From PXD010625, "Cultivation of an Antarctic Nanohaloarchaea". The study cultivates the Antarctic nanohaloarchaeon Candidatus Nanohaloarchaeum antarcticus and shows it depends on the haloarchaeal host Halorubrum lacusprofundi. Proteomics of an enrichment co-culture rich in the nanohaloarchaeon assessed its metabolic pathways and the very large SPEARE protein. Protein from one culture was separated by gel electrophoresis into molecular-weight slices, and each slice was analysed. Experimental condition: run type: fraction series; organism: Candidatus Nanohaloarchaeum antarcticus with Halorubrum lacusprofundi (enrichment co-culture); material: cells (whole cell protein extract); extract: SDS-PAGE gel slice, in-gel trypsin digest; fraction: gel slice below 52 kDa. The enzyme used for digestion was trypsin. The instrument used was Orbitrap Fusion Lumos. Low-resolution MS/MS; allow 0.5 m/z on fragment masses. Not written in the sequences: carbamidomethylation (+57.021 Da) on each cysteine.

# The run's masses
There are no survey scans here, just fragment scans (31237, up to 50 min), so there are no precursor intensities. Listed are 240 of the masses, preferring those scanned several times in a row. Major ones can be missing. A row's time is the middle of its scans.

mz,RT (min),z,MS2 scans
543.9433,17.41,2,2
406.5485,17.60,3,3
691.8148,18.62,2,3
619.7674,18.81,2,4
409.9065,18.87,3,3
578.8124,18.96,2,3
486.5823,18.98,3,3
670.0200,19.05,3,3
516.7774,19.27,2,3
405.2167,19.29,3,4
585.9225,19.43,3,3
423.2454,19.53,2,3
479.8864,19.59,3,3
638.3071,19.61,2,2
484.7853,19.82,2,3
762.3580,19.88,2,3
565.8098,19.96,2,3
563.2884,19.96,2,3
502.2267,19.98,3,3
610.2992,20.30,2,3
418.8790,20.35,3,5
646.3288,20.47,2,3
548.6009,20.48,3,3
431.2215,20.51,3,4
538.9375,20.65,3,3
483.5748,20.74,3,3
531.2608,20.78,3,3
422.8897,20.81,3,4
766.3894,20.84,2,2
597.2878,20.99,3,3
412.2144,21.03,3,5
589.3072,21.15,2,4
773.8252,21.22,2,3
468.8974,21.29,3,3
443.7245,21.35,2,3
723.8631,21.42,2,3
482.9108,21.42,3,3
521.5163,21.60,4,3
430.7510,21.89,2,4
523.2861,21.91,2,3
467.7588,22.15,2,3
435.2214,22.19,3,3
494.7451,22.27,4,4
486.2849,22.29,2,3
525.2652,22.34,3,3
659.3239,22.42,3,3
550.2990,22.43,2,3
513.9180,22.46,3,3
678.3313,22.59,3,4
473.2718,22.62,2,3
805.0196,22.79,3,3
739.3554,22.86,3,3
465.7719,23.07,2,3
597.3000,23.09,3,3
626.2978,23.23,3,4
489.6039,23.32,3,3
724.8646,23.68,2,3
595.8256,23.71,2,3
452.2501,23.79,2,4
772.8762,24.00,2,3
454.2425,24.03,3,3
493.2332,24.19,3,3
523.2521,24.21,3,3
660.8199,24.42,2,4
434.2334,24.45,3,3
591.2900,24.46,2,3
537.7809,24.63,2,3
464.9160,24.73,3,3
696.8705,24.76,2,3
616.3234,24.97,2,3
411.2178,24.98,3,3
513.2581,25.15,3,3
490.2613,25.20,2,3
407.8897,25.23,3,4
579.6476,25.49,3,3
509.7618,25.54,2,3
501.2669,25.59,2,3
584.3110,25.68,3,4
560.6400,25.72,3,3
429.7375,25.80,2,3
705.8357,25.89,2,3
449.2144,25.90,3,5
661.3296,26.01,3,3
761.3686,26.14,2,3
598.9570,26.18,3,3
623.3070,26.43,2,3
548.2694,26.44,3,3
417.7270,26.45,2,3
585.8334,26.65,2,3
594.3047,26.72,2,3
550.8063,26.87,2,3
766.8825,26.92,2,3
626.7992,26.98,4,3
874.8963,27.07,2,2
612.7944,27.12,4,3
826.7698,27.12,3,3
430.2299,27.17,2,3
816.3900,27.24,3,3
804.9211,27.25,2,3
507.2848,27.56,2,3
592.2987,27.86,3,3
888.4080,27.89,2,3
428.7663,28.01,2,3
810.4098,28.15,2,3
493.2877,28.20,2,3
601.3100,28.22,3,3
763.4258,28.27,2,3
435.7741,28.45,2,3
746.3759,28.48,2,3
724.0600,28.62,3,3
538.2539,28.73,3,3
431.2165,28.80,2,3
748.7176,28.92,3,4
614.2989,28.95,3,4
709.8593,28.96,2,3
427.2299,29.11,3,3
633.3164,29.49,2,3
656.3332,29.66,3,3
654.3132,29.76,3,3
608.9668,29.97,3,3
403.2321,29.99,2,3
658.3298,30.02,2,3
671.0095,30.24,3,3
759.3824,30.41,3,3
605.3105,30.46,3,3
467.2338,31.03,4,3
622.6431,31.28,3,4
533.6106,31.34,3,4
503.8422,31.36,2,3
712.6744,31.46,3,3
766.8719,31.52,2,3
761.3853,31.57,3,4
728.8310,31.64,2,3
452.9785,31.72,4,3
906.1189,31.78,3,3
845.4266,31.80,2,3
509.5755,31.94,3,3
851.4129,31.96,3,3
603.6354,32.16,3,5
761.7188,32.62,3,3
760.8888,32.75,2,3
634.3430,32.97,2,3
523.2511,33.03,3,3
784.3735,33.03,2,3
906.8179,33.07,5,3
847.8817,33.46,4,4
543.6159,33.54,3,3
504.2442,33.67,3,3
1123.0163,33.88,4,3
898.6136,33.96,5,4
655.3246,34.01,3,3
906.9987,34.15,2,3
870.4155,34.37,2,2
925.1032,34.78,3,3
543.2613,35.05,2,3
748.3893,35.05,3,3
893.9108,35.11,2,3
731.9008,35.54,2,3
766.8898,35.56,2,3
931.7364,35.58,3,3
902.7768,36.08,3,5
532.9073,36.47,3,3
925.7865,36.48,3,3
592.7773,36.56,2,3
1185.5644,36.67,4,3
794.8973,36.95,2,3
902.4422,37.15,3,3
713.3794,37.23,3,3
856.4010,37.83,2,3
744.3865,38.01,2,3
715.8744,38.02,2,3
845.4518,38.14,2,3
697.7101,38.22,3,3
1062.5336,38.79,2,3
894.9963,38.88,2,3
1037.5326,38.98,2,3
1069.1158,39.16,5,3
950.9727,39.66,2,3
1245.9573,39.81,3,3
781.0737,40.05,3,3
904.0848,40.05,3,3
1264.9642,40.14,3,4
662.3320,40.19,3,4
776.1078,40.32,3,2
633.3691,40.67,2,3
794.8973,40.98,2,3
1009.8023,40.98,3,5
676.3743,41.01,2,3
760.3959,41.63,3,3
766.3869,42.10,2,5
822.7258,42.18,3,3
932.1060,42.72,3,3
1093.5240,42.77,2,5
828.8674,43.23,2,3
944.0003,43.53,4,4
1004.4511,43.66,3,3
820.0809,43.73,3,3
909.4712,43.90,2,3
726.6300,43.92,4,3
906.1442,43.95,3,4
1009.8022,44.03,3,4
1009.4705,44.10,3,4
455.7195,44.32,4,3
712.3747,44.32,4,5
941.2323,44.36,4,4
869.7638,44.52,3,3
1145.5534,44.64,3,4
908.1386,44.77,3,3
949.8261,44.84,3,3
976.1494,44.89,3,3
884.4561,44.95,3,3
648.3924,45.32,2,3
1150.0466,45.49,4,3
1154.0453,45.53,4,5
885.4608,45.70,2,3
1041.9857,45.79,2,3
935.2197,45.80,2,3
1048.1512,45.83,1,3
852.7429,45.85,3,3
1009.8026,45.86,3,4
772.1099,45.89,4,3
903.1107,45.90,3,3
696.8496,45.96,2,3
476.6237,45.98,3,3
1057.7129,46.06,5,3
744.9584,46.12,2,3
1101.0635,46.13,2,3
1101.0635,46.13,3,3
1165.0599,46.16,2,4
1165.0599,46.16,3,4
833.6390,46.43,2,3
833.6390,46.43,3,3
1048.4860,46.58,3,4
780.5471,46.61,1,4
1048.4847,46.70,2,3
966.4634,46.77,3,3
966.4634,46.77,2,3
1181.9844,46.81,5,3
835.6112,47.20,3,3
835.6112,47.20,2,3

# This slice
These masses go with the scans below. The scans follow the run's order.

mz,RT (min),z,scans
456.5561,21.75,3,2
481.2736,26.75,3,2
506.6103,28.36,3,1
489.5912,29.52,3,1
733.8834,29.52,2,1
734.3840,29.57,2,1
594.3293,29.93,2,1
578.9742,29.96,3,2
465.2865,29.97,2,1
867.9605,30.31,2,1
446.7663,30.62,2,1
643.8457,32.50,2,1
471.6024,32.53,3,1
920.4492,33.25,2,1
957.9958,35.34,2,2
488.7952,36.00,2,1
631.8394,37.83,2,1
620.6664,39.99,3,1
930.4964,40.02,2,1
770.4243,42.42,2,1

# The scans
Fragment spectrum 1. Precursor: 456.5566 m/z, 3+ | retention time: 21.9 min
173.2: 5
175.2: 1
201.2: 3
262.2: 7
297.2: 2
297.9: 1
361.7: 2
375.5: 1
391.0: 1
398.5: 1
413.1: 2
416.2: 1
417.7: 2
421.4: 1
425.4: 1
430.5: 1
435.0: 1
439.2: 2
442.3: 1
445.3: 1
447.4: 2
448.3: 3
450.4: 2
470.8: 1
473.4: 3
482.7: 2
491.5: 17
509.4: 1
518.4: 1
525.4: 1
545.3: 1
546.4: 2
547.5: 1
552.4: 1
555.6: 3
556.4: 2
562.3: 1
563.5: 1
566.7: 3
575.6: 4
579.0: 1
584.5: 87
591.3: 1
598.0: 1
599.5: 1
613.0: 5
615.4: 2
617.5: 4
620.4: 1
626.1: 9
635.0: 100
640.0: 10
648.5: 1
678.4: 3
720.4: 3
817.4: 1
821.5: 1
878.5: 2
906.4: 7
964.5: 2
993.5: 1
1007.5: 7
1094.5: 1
Assigned peaks: y2 +SR (262.2), y4 +GE (448.3), y6 +TE (678.4), y8^2 +FR (491.5), y10^2 +GE (584.5), y11^2 +T (635.0), b2 +VT (201.2), y8-NH3 (964.5), y11-H2O^2 (626.1), a2 (173.2)
Sequence: VTGEFRTEGESR (confidence 99%)

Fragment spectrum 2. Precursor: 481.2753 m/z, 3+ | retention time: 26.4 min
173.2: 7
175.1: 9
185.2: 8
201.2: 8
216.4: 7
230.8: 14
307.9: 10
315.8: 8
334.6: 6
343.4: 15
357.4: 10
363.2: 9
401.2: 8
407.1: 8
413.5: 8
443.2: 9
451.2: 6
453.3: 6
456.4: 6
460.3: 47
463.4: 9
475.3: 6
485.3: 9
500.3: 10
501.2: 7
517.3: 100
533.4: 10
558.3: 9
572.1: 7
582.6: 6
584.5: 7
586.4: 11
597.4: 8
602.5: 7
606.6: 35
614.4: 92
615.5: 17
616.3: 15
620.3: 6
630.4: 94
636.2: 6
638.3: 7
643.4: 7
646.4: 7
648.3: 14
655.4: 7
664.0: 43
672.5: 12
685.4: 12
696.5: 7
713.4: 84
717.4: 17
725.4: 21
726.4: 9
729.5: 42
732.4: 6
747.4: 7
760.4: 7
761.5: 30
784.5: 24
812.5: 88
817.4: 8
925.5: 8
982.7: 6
Assigned peaks: y1 +R (175.1), y3 +ST (363.2), y4 +P (460.3), y4^2 (230.8), y5 +G (517.3), y6 +L (630.4), y6^2 (315.8), y7 +V (729.5), b4 (485.3), b5 +E (614.4), b5^2 (307.9), b6 +V (713.4), b6^2 (357.4), b7 +V (812.5), b8 +L (925.5), b8^2 (463.4), b9 +G (982.7), y4-NH3 (443.2), y5-NH3 (500.3), b5-NH3 (597.4), a3 (343.4), a5 (586.4), b5+i (615.5)
Sequence: LRTNEVVLGPSTR (confidence 99%)

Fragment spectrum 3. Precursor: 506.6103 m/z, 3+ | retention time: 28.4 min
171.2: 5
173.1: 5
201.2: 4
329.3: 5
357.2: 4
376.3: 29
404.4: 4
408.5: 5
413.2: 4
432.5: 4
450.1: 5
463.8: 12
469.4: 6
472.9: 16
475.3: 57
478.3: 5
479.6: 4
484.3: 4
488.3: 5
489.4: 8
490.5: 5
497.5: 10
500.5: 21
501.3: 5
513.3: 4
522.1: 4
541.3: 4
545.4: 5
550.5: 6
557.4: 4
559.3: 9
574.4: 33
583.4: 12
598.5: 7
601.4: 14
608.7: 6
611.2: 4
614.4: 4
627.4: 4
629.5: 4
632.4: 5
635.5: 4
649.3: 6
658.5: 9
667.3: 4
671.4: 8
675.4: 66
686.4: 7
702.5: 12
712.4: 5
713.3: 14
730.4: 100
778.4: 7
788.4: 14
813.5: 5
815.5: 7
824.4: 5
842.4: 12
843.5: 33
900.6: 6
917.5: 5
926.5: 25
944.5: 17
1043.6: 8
Assigned peaks: y4 (376.3), y5 +V (475.3), y6 +V (574.4), y7 +T (675.4), y8 +I (788.4), y9 +E (917.5), b5 (601.4), b6 +E (730.4), b7 +I (843.5), b8 +T (944.5), b8^2 (472.9), b9 +V (1043.6), b13^2 (686.4), b5-H2O (583.4), b6-H2O (712.4), b6-NH3 (713.3), b8-H2O (926.5), b8-H2O^2 (463.8), a6 (702.5)
Sequence: TRELTEITVVGGDK (confidence 99%)

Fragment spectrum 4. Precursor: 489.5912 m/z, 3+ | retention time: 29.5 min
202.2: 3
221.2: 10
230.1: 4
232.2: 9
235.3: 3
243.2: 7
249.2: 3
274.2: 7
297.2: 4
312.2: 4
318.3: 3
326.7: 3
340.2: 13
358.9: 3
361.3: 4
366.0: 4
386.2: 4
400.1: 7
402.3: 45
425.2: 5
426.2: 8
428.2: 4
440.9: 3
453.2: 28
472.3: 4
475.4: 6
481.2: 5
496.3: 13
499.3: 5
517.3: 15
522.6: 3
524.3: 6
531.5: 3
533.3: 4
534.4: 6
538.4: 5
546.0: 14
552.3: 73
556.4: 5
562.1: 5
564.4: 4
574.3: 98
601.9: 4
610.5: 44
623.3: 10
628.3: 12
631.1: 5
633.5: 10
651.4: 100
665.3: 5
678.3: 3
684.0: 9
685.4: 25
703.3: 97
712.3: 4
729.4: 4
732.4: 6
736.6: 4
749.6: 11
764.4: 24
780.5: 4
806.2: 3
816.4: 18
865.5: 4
Assigned peaks: y2 +GR (232.2), y4 +GI (402.3), y5 +D (517.3), y6 +G (574.3), y7 +E (703.3), y8 +I (816.4), y11^2 +IVV (564.4), b3 +SHD (340.2), b4 +I (453.2), b5 +V (552.3), b6 +V (651.4), b7 +I (764.4), b10^2 +EGD (533.3), y7-H2O (685.4), a3 (312.2), a6 (623.3)
Sequence: SHDIVVIEGDGIGR (confidence 99%)

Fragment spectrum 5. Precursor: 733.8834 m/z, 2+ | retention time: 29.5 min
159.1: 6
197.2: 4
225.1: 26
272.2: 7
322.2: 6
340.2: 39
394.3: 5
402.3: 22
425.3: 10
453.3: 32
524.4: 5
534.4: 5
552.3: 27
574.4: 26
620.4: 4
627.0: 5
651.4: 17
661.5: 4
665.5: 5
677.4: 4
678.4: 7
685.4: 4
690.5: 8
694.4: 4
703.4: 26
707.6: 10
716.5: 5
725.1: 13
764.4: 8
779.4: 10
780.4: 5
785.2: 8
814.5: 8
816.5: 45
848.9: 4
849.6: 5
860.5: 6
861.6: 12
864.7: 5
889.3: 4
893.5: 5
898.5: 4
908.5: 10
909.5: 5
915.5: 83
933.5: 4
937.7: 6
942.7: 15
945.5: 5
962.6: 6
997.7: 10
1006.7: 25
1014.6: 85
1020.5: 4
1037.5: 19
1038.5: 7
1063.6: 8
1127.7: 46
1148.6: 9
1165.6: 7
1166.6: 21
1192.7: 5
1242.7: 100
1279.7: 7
The same neutral mass as scan 4, at another charge and at about the same time. Shared peaks include scan 4's b4, b5, b6, b7, y4, y6, y7 and y8.
Assigned peaks: y4 (402.3), y6 +GD (574.4), y7 +E (703.4), y8 +I (816.5), y9 +V (915.5), y10 +V (1014.6), y11 +I (1127.7), y12 +D (1242.7), y13^2 +H (690.5), b2 +SH (225.1), b3 +D (340.2), b4 +I (453.3), b5 +V (552.3), b6 +V (651.4), b7 +I (764.4), b8 +E (893.5), y7-H2O (685.4), y9-NH3 (898.5), y10-NH3 (997.7), b3-H2O (322.2), b5-H2O (534.4), b9-NH3 (933.5), a2 (197.2), a4 (425.3), a5 (524.4), a10 (1037.5), precursor-H2O^2 (725.1)
Sequence: SHDIVVIEGDGIGR (confidence 99%)

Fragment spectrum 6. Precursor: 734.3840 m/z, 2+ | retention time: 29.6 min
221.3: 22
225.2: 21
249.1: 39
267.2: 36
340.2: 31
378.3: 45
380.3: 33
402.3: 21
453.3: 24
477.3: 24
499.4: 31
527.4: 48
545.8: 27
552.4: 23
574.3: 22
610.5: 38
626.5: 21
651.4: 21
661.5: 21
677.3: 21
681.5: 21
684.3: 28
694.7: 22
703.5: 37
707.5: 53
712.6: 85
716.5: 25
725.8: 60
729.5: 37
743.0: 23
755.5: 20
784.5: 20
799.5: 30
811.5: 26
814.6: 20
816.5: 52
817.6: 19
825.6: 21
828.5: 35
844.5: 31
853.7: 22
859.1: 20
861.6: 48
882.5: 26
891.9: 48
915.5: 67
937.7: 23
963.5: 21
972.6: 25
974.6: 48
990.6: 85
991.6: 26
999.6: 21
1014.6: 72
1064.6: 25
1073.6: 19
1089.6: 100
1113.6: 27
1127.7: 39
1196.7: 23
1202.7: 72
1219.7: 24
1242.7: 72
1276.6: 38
Assigned peaks: y4 (402.3), y6 +GD (574.3), y7 +E (703.5), y8 +I (816.5), y9 +V (915.5), y10 +V (1014.6), y11 +I (1127.7), y12 +D (1242.7), b2 +SH (225.2), b3 +D (340.2), b4 +I (453.3), b5 +V (552.4), b6 +V (651.4), y8+i (817.6)
Sequence: SHDIVVIEGDGIGR selected as M+1 (confidence 99%)

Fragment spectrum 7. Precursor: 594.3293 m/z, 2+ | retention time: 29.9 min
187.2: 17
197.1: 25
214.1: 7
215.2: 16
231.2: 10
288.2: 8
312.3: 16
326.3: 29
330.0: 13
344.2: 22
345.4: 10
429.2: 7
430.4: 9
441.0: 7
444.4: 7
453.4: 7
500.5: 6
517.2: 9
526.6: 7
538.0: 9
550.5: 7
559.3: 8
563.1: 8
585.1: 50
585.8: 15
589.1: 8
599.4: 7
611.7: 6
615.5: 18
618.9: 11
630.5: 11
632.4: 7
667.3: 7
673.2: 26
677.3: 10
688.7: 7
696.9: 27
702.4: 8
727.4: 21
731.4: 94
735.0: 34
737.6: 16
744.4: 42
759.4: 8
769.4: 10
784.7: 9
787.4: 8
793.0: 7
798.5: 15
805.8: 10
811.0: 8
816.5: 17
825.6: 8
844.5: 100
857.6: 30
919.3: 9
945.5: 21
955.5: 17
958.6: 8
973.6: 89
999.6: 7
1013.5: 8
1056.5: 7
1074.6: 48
Assigned peaks: y4 (444.4), y5 +D (559.3), y7 +GD (731.4), y8 +L (844.5), y9 +E (973.6), y10 +T (1074.6), y10^2 (538.0), b2 +LT (215.2), b3 +E (344.2), b7 (744.4), y9-H2O (955.5), b2-H2O (197.1), b3-H2O (326.3), a2 (187.2), precursor-H2O^2 (585.1)
Sequence: LTELGDDVVVK (confidence 95%)

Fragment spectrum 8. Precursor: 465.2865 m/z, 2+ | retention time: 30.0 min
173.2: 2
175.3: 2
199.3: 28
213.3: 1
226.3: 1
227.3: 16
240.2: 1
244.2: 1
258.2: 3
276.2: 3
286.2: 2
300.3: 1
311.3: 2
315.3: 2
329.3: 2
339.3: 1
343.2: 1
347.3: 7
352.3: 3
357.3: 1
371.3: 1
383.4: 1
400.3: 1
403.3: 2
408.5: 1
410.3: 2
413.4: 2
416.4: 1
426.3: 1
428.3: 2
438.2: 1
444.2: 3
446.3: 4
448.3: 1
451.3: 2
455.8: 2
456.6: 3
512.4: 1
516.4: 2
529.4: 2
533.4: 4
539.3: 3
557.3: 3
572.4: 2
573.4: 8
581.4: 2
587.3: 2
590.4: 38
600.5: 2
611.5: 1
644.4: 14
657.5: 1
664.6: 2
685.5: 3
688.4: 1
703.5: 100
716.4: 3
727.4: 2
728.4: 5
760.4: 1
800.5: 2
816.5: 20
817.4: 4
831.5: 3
Assigned peaks: y2 +EK (276.2), y3 +A (347.3), y4 +V (446.3), y5 +S (533.4), y6 +G (590.4), y7 +L (703.5), y7^2 (352.3), y8 +L (816.5), b2 +LL (227.3), y4-H2O (428.3), y6-NH3 (573.4), y7-H2O (685.5), a2 (199.3), y8+i (817.4)
Sequence: LLLGSVAEK (confidence 99%)

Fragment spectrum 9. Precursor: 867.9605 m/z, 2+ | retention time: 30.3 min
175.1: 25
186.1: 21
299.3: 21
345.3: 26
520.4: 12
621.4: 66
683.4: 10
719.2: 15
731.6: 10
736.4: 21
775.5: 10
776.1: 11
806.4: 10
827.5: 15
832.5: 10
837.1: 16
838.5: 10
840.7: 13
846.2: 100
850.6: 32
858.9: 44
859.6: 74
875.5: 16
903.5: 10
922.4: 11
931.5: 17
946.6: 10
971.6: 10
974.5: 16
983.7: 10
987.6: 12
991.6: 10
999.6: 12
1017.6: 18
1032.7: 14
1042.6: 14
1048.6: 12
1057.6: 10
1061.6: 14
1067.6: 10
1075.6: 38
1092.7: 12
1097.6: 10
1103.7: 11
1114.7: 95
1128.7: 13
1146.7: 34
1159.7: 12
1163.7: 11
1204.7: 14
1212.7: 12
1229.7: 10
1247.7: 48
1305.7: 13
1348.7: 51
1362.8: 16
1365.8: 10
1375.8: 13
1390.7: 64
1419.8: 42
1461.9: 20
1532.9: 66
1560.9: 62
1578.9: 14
Assigned peaks: y1 +R (175.1), y3 +AV (345.3), y5 +FE (621.4), y6 +D (736.4), y8 +VR (991.6), y9 +T (1092.7), y10 +A (1163.7), y12 +TT (1365.8), y12^2 (683.4), y13^2 +A (719.2), y14^2 +L (775.5), b2 +GQ (186.1), b3 +L (299.3), b10 (999.6), b11 +D (1114.7), b13 +FE (1390.7), b14 +A (1461.9), b14^2 (731.6), b15 +V (1560.9), y7-NH3 (875.5), y8-NH3 (974.5), y9-NH3 (1075.6), y10-NH3 (1146.7), y11-NH3 (1247.7), y12-NH3 (1348.7), y13-NH3 (1419.8), b11-NH3 (1097.6), a13 (1362.8), y14-NH3 or a15 (1532.9), precursor-H2O^2 (858.9)
Sequence: GQLATTATVRDFEAVR (confidence 99%)

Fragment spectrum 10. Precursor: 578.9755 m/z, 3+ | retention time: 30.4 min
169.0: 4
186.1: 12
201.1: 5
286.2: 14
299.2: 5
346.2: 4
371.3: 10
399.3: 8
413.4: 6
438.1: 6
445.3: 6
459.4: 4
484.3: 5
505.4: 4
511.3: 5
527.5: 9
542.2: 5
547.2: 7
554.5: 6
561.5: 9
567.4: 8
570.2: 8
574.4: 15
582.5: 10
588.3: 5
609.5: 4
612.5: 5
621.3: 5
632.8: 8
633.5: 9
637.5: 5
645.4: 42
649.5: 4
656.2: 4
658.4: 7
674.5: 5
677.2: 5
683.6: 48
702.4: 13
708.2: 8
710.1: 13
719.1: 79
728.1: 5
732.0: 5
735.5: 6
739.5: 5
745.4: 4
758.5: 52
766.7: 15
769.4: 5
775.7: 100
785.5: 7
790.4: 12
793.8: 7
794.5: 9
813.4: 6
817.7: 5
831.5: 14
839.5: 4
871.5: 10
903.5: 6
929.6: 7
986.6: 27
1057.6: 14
The same neutral mass as scan 9, in a different charge state and at about the same time. Recurring here: that scan's b2, b3, y5, y12^2, y13^2 and y14^2.
Assigned peaks: y5 (621.3), y10^2 (582.5), y11^2 +T (632.8), y12^2 +T (683.6), y13^2 +A (719.1), y14^2 +L (775.7), y15^2 +Q (839.5), b2 +GQ (186.1), b3 +L (299.2), y13-H2O^2 (710.1), y14-H2O^2 (766.7), b2-NH3 (169.0)
Sequence: GQLATTATVRDFEAVR (confidence 99%)

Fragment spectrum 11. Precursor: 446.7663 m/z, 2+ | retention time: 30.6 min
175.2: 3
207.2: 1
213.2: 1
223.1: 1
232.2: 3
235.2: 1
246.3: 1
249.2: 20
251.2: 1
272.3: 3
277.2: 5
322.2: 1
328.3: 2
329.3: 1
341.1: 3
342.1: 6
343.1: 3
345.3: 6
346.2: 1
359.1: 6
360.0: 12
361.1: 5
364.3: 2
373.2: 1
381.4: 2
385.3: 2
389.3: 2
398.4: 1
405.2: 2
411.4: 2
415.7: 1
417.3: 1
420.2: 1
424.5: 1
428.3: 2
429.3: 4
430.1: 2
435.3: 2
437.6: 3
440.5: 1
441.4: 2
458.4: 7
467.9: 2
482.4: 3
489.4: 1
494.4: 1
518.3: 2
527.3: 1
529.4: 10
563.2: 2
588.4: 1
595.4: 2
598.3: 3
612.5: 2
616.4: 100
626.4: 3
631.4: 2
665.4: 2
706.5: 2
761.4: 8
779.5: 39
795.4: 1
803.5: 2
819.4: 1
Assigned peaks: y1 +R (175.2), y2 +G (232.2), y3 +L (345.3), y4 +L (458.4), y5 +A (529.4), y6 +S (616.4), y7 +Y (779.5), b2 +IY (277.2), b3 +S (364.3), b4 +A (435.3), y3-NH3 (328.3), y6-H2O (598.3), y7-H2O (761.4), a2 (249.2)
Sequence: IYSALLGR (confidence 99%)

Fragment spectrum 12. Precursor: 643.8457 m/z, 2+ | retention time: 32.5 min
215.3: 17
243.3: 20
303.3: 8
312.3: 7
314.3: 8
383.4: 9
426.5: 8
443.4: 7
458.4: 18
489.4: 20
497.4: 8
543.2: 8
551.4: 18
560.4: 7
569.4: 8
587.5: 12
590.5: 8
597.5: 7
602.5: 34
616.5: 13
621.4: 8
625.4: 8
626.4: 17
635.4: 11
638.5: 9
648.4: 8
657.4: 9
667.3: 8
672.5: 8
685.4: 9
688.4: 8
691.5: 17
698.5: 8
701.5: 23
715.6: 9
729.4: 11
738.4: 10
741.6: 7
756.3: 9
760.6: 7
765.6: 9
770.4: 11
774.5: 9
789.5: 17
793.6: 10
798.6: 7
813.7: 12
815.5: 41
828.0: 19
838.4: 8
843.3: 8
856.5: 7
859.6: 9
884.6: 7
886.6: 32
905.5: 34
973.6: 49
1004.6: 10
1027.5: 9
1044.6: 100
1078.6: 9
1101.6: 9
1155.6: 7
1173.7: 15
Assigned peaks: y3 +GAR (303.3), y4 +W (489.4), y5 +I (602.5), y6 +V (701.5), y7 +N (815.5), y8 +A (886.6), y9 +S (973.6), y10 +A (1044.6), y11 +E (1173.7), y11^2 (587.5), b2 +LE (243.3), b3 +A (314.3), b7 (685.4), y11-H2O (1155.6), b6-NH3 (569.4), b7-H2O (667.3), a2 (215.3), a7 (657.4)
Sequence: LEASANVIWGAR (confidence 99%)

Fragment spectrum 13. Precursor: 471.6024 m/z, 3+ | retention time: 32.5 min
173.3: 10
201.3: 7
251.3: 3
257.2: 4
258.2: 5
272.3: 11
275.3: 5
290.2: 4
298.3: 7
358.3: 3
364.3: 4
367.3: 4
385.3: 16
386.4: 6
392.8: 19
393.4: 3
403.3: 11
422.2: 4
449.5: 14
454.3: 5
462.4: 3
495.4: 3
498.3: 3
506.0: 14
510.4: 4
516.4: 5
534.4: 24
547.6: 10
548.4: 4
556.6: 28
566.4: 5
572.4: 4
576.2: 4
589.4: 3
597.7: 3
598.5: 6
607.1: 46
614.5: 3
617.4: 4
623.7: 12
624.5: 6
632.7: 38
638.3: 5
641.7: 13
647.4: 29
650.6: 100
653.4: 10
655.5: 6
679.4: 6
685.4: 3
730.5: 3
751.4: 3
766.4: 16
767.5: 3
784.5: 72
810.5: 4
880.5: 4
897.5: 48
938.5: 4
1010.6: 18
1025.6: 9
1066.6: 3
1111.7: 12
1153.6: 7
Assigned peaks: y2 +QK (275.3), y4 +MQ (534.4), y5 +I (647.4), y6 +H (784.5), y6^2 (392.8), y7 +L (897.5), y7^2 (449.5), y9 +TL (1111.7), y9^2 (556.6), y10^2 +T (607.1), y11^2 +S (650.6), b2 +IS (201.3), b7 (766.4), y2-H2O (257.2), y2-NH3 (258.2), y9-H2O^2 (547.6), b5-H2O (498.3), a2 (173.3), y3-H2O or b4-H2O (385.3), y3 or b4 (403.3), y8^2 or b9^2 (506.0), y8 or b9 (1010.6)
Sequence: ISTTLLHIMQQK (confidence 99%)

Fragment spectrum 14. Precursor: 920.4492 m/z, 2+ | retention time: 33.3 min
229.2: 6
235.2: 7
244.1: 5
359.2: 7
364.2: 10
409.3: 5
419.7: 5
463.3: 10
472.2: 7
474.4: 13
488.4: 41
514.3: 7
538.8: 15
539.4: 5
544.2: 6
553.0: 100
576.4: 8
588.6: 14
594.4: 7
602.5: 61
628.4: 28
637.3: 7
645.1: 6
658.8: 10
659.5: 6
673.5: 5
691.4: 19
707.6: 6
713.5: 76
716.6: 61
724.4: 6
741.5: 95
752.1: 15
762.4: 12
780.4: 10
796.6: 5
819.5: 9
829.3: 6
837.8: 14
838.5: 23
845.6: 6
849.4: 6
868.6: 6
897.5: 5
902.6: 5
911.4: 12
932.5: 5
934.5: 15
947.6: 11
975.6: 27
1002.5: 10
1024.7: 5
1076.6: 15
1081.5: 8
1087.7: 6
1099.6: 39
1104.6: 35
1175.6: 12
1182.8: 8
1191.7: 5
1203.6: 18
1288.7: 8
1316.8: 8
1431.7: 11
Assigned peaks: y4 (409.3), y6 +LD (637.3), y9 +HEV (1002.5), y10 +P (1099.6), b4 (514.3), b5 +N (628.4), b6 +I (741.5), b7 +P (838.5), b8 +H (975.6), b8^2 (488.4), b9 +E (1104.6), b9^2 (553.0), b10 +V (1203.6), b10^2 (602.5), b11 +L (1316.8), b12 +D (1431.7), b12^2 (716.6), b13^2 +A (752.1), b14^2 +G (780.4), y10-H2O (1081.5), b6-NH3 (724.4), b9-NH3 (1087.7), a6 (713.5), a8 (947.6), a9 (1076.6), a10 (1175.6), a11 (1288.7), precursor-H2O^2 (911.4)
Sequence: LRDENIPHEVLDAGDF (confidence 99%)

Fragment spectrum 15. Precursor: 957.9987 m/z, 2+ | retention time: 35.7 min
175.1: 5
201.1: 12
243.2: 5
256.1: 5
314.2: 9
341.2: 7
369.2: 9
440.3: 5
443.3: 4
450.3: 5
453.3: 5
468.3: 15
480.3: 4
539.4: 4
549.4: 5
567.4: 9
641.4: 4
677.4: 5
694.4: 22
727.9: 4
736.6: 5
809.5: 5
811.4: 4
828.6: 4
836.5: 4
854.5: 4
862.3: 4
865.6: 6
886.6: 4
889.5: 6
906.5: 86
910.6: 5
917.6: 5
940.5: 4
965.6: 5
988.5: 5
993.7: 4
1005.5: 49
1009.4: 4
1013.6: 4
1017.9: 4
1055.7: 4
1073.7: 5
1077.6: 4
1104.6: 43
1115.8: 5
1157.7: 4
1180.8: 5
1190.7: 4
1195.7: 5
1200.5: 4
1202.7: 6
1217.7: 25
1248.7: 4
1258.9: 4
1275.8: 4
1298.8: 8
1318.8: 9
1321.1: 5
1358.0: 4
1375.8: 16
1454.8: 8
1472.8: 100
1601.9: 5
Assigned peaks: y1 +R (175.1), y3 +YD (453.3), y5 +QI (694.4), y6 +D (809.5), y7 +P (906.5), y8 +V (1005.5), y9 +V (1104.6), y10 +L (1217.7), y11 +T (1318.8), y12 +G (1375.8), y13 +P (1472.8), y14 +E (1601.9), b2 +AE (201.1), b3 +L (314.2), b4 +E (443.3), b8 (811.4), b9 +V (910.6), y5-NH3 (677.4), y7-NH3 (889.5), y8-NH3 (988.5), y13-H2O (1454.8)
Sequence: AELEPGTLVVPDQIYDR (confidence 99%)

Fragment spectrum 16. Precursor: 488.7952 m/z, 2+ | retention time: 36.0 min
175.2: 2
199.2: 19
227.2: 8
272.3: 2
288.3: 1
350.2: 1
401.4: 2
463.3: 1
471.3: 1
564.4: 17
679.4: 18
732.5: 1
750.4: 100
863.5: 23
Assigned peaks: y1 +R (175.2), y2 +L (288.3), y3 +L (401.4), y4 +Y (564.4), y5 +D (679.4), y6 +A (750.4), y7 +L (863.5), b2 +LL (227.2), y6-H2O (732.5), a2 (199.2)
Sequence: LLADYLLR (confidence 99%)

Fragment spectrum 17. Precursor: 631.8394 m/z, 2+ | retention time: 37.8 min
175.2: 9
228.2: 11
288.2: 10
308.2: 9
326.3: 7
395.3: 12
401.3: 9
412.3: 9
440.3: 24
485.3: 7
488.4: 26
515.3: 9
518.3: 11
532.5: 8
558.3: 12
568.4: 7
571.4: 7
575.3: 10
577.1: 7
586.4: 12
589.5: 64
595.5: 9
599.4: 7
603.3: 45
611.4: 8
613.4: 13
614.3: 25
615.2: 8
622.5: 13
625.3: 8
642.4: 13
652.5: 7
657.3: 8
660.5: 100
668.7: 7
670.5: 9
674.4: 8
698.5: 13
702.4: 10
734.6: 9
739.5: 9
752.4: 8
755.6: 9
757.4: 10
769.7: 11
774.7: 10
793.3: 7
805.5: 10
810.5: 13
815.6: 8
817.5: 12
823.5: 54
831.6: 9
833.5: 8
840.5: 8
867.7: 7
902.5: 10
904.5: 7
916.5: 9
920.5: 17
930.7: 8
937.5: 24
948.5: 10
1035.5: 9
Assigned peaks: y1 +R (175.2), y2 +L (288.2), y3 +I (401.3), y4 +S (488.4), y5 +T (589.5), y6 +A (660.5), y7 +Y (823.5), y8 +N (937.5), b3 +(-17.03)-QTL (326.3), b4 +N (440.3), b5 +Y (603.3), b6 +A (674.4), y5-H2O (571.4), y7-H2O (805.5), y8-NH3 (920.5), b3-H2O (308.2), b5-NH3 (586.4), b6-NH3 (657.3), b7-H2O (757.4), a5 (575.3), a4 or y7^2 (412.3)
Sequence: (-17.03)-QTLNYATSILR (confidence 99%)

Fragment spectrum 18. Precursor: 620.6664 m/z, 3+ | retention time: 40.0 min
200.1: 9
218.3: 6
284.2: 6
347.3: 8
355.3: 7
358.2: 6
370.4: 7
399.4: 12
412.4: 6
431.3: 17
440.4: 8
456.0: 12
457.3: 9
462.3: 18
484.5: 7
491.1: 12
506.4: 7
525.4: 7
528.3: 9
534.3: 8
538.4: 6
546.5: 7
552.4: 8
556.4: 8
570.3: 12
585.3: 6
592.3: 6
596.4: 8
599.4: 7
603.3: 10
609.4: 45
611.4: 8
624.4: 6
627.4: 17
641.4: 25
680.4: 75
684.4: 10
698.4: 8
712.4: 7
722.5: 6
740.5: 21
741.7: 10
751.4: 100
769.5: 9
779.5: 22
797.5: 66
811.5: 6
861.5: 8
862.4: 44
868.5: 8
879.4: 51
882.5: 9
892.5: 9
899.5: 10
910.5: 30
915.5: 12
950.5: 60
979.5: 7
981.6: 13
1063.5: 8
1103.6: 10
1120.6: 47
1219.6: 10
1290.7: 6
Assigned peaks: y2 +AK (218.3), y3 +E (347.3), y4 +D (462.3), y5 +F (609.4), y6 +A (680.4), y7 +A (751.4), y8 +Q (879.4), y8^2 (440.4), y9 +A (950.5), y10 +L (1063.5), y11 +G (1120.6), y12 +V (1219.6), y13 +A (1290.7), b3 +IGI (284.2), b4 +A (355.3), b6 +SQ (570.3), b7 +A (641.4), b8 +V (740.5), b9 +G (797.5), b9^2 (399.4), b10 +L (910.5), b10^2 (456.0), b11 +A (981.6), b11^2 (491.1), y2-H2O (200.1), y5-NH3 (592.3), y8-H2O (861.5), y8-NH3 (862.4), y11-NH3 (1103.6), b7-NH3 (624.4), b8-H2O (722.5), b9-H2O (779.5), b10-H2O (892.5), b12-H2O^2 (546.5)
Sequence: IGIASQAVGLAQAAFDEAK (confidence 99%)

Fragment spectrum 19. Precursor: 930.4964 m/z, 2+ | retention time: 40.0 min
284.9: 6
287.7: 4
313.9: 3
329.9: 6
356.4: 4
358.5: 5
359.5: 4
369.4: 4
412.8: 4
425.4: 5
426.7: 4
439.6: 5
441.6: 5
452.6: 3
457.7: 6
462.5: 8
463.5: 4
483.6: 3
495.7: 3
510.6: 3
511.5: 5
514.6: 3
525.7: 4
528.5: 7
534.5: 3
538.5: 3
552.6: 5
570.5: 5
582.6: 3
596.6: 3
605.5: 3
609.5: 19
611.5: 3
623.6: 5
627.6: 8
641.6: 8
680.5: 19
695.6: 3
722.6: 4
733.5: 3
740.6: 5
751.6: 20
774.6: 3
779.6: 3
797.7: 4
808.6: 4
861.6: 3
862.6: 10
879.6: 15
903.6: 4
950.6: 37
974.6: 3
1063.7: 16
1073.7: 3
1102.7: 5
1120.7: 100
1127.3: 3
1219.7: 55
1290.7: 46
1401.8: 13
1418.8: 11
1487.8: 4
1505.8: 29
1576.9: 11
Same neutral mass as scan 18, in a different charge state and at about the same time. The peaks in common include scan 18's y6, y7, y8, y9, y10, y11, y12 and y13.
Assigned peaks: y4 (462.5), y5 +F (609.5), y6 +A (680.5), y7 +A (751.6), y8 +Q (879.6), y9 +A (950.6), y10 +L (1063.7), y11 +G (1120.7), y12 +V (1219.7), y13 +A (1290.7), y14 +Q (1418.8), y15 +S (1505.8), y16 +A (1576.9), b6 (570.5), b7 +A (641.6), b8 +V (740.6), b9 +G (797.7), y7-H2O (733.5), y8-H2O (861.6), y8-NH3 (862.6), y11-H2O (1102.7), y14-NH3 (1401.8), y15-H2O (1487.8), b6-H2O (552.6), b7-H2O (623.6), b8-H2O (722.6), b9-H2O (779.6)
Sequence: IGIASQAVGLAQAAFDEAK (confidence 99%)

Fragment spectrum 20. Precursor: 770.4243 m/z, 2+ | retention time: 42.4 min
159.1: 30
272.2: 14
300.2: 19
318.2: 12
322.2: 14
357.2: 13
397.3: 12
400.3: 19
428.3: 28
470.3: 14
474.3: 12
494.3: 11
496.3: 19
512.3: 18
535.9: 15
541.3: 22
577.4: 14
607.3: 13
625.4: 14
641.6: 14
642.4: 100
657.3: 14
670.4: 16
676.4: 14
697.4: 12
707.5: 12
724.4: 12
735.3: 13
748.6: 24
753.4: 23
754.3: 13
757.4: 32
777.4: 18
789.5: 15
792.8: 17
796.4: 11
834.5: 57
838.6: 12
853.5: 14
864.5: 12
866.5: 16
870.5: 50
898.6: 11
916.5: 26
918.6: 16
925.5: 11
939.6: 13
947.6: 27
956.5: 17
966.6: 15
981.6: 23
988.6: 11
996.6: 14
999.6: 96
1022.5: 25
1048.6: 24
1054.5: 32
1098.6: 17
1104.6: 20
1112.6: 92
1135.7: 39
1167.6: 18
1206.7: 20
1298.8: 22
Assigned peaks: y4 (474.3), y6 +PA (642.4), y7 +D (757.4), y8 +L (870.5), y9 +E (999.6), y10 +L (1112.6), y11 +W (1298.8), b4 (428.3), b5 +L (541.3), b6 +E (670.4), b8 +LD (898.6), y6-NH3 (625.4), y8-NH3 (853.5), y9-H2O (981.6), b10-H2O (1048.6), a4 (400.3), imm(W) (159.1)
Sequence: AGLWLELDPADLVK (confidence 98%)

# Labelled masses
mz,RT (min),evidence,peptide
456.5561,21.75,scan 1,VTGEFRTEGESR
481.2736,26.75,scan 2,LRTNEVVLGPSTR
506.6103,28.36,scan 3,TRELTEITVVGGDK
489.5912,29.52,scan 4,SHDIVVIEGDGIGR
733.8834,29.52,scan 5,SHDIVVIEGDGIGR
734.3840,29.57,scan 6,SHDIVVIEGDGIGR selected as M+1
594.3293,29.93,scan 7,LTELGDDVVVK
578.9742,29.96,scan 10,GQLATTATVRDFEAVR
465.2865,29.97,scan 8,LLLGSVAEK
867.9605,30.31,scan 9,GQLATTATVRDFEAVR
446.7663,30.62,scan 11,IYSALLGR
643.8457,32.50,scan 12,LEASANVIWGAR
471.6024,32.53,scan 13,ISTTLLHIMQQK
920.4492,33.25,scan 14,LRDENIPHEVLDAGDF
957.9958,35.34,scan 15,AELEPGTLVVPDQIYDR
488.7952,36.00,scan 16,LLADYLLR
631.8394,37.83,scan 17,(-17.03)-QTLNYATSILR
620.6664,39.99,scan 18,IGIASQAVGLAQAAFDEAK
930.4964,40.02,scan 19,IGIASQAVGLAQAAFDEAK
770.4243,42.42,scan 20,AGLWLELDPADLVK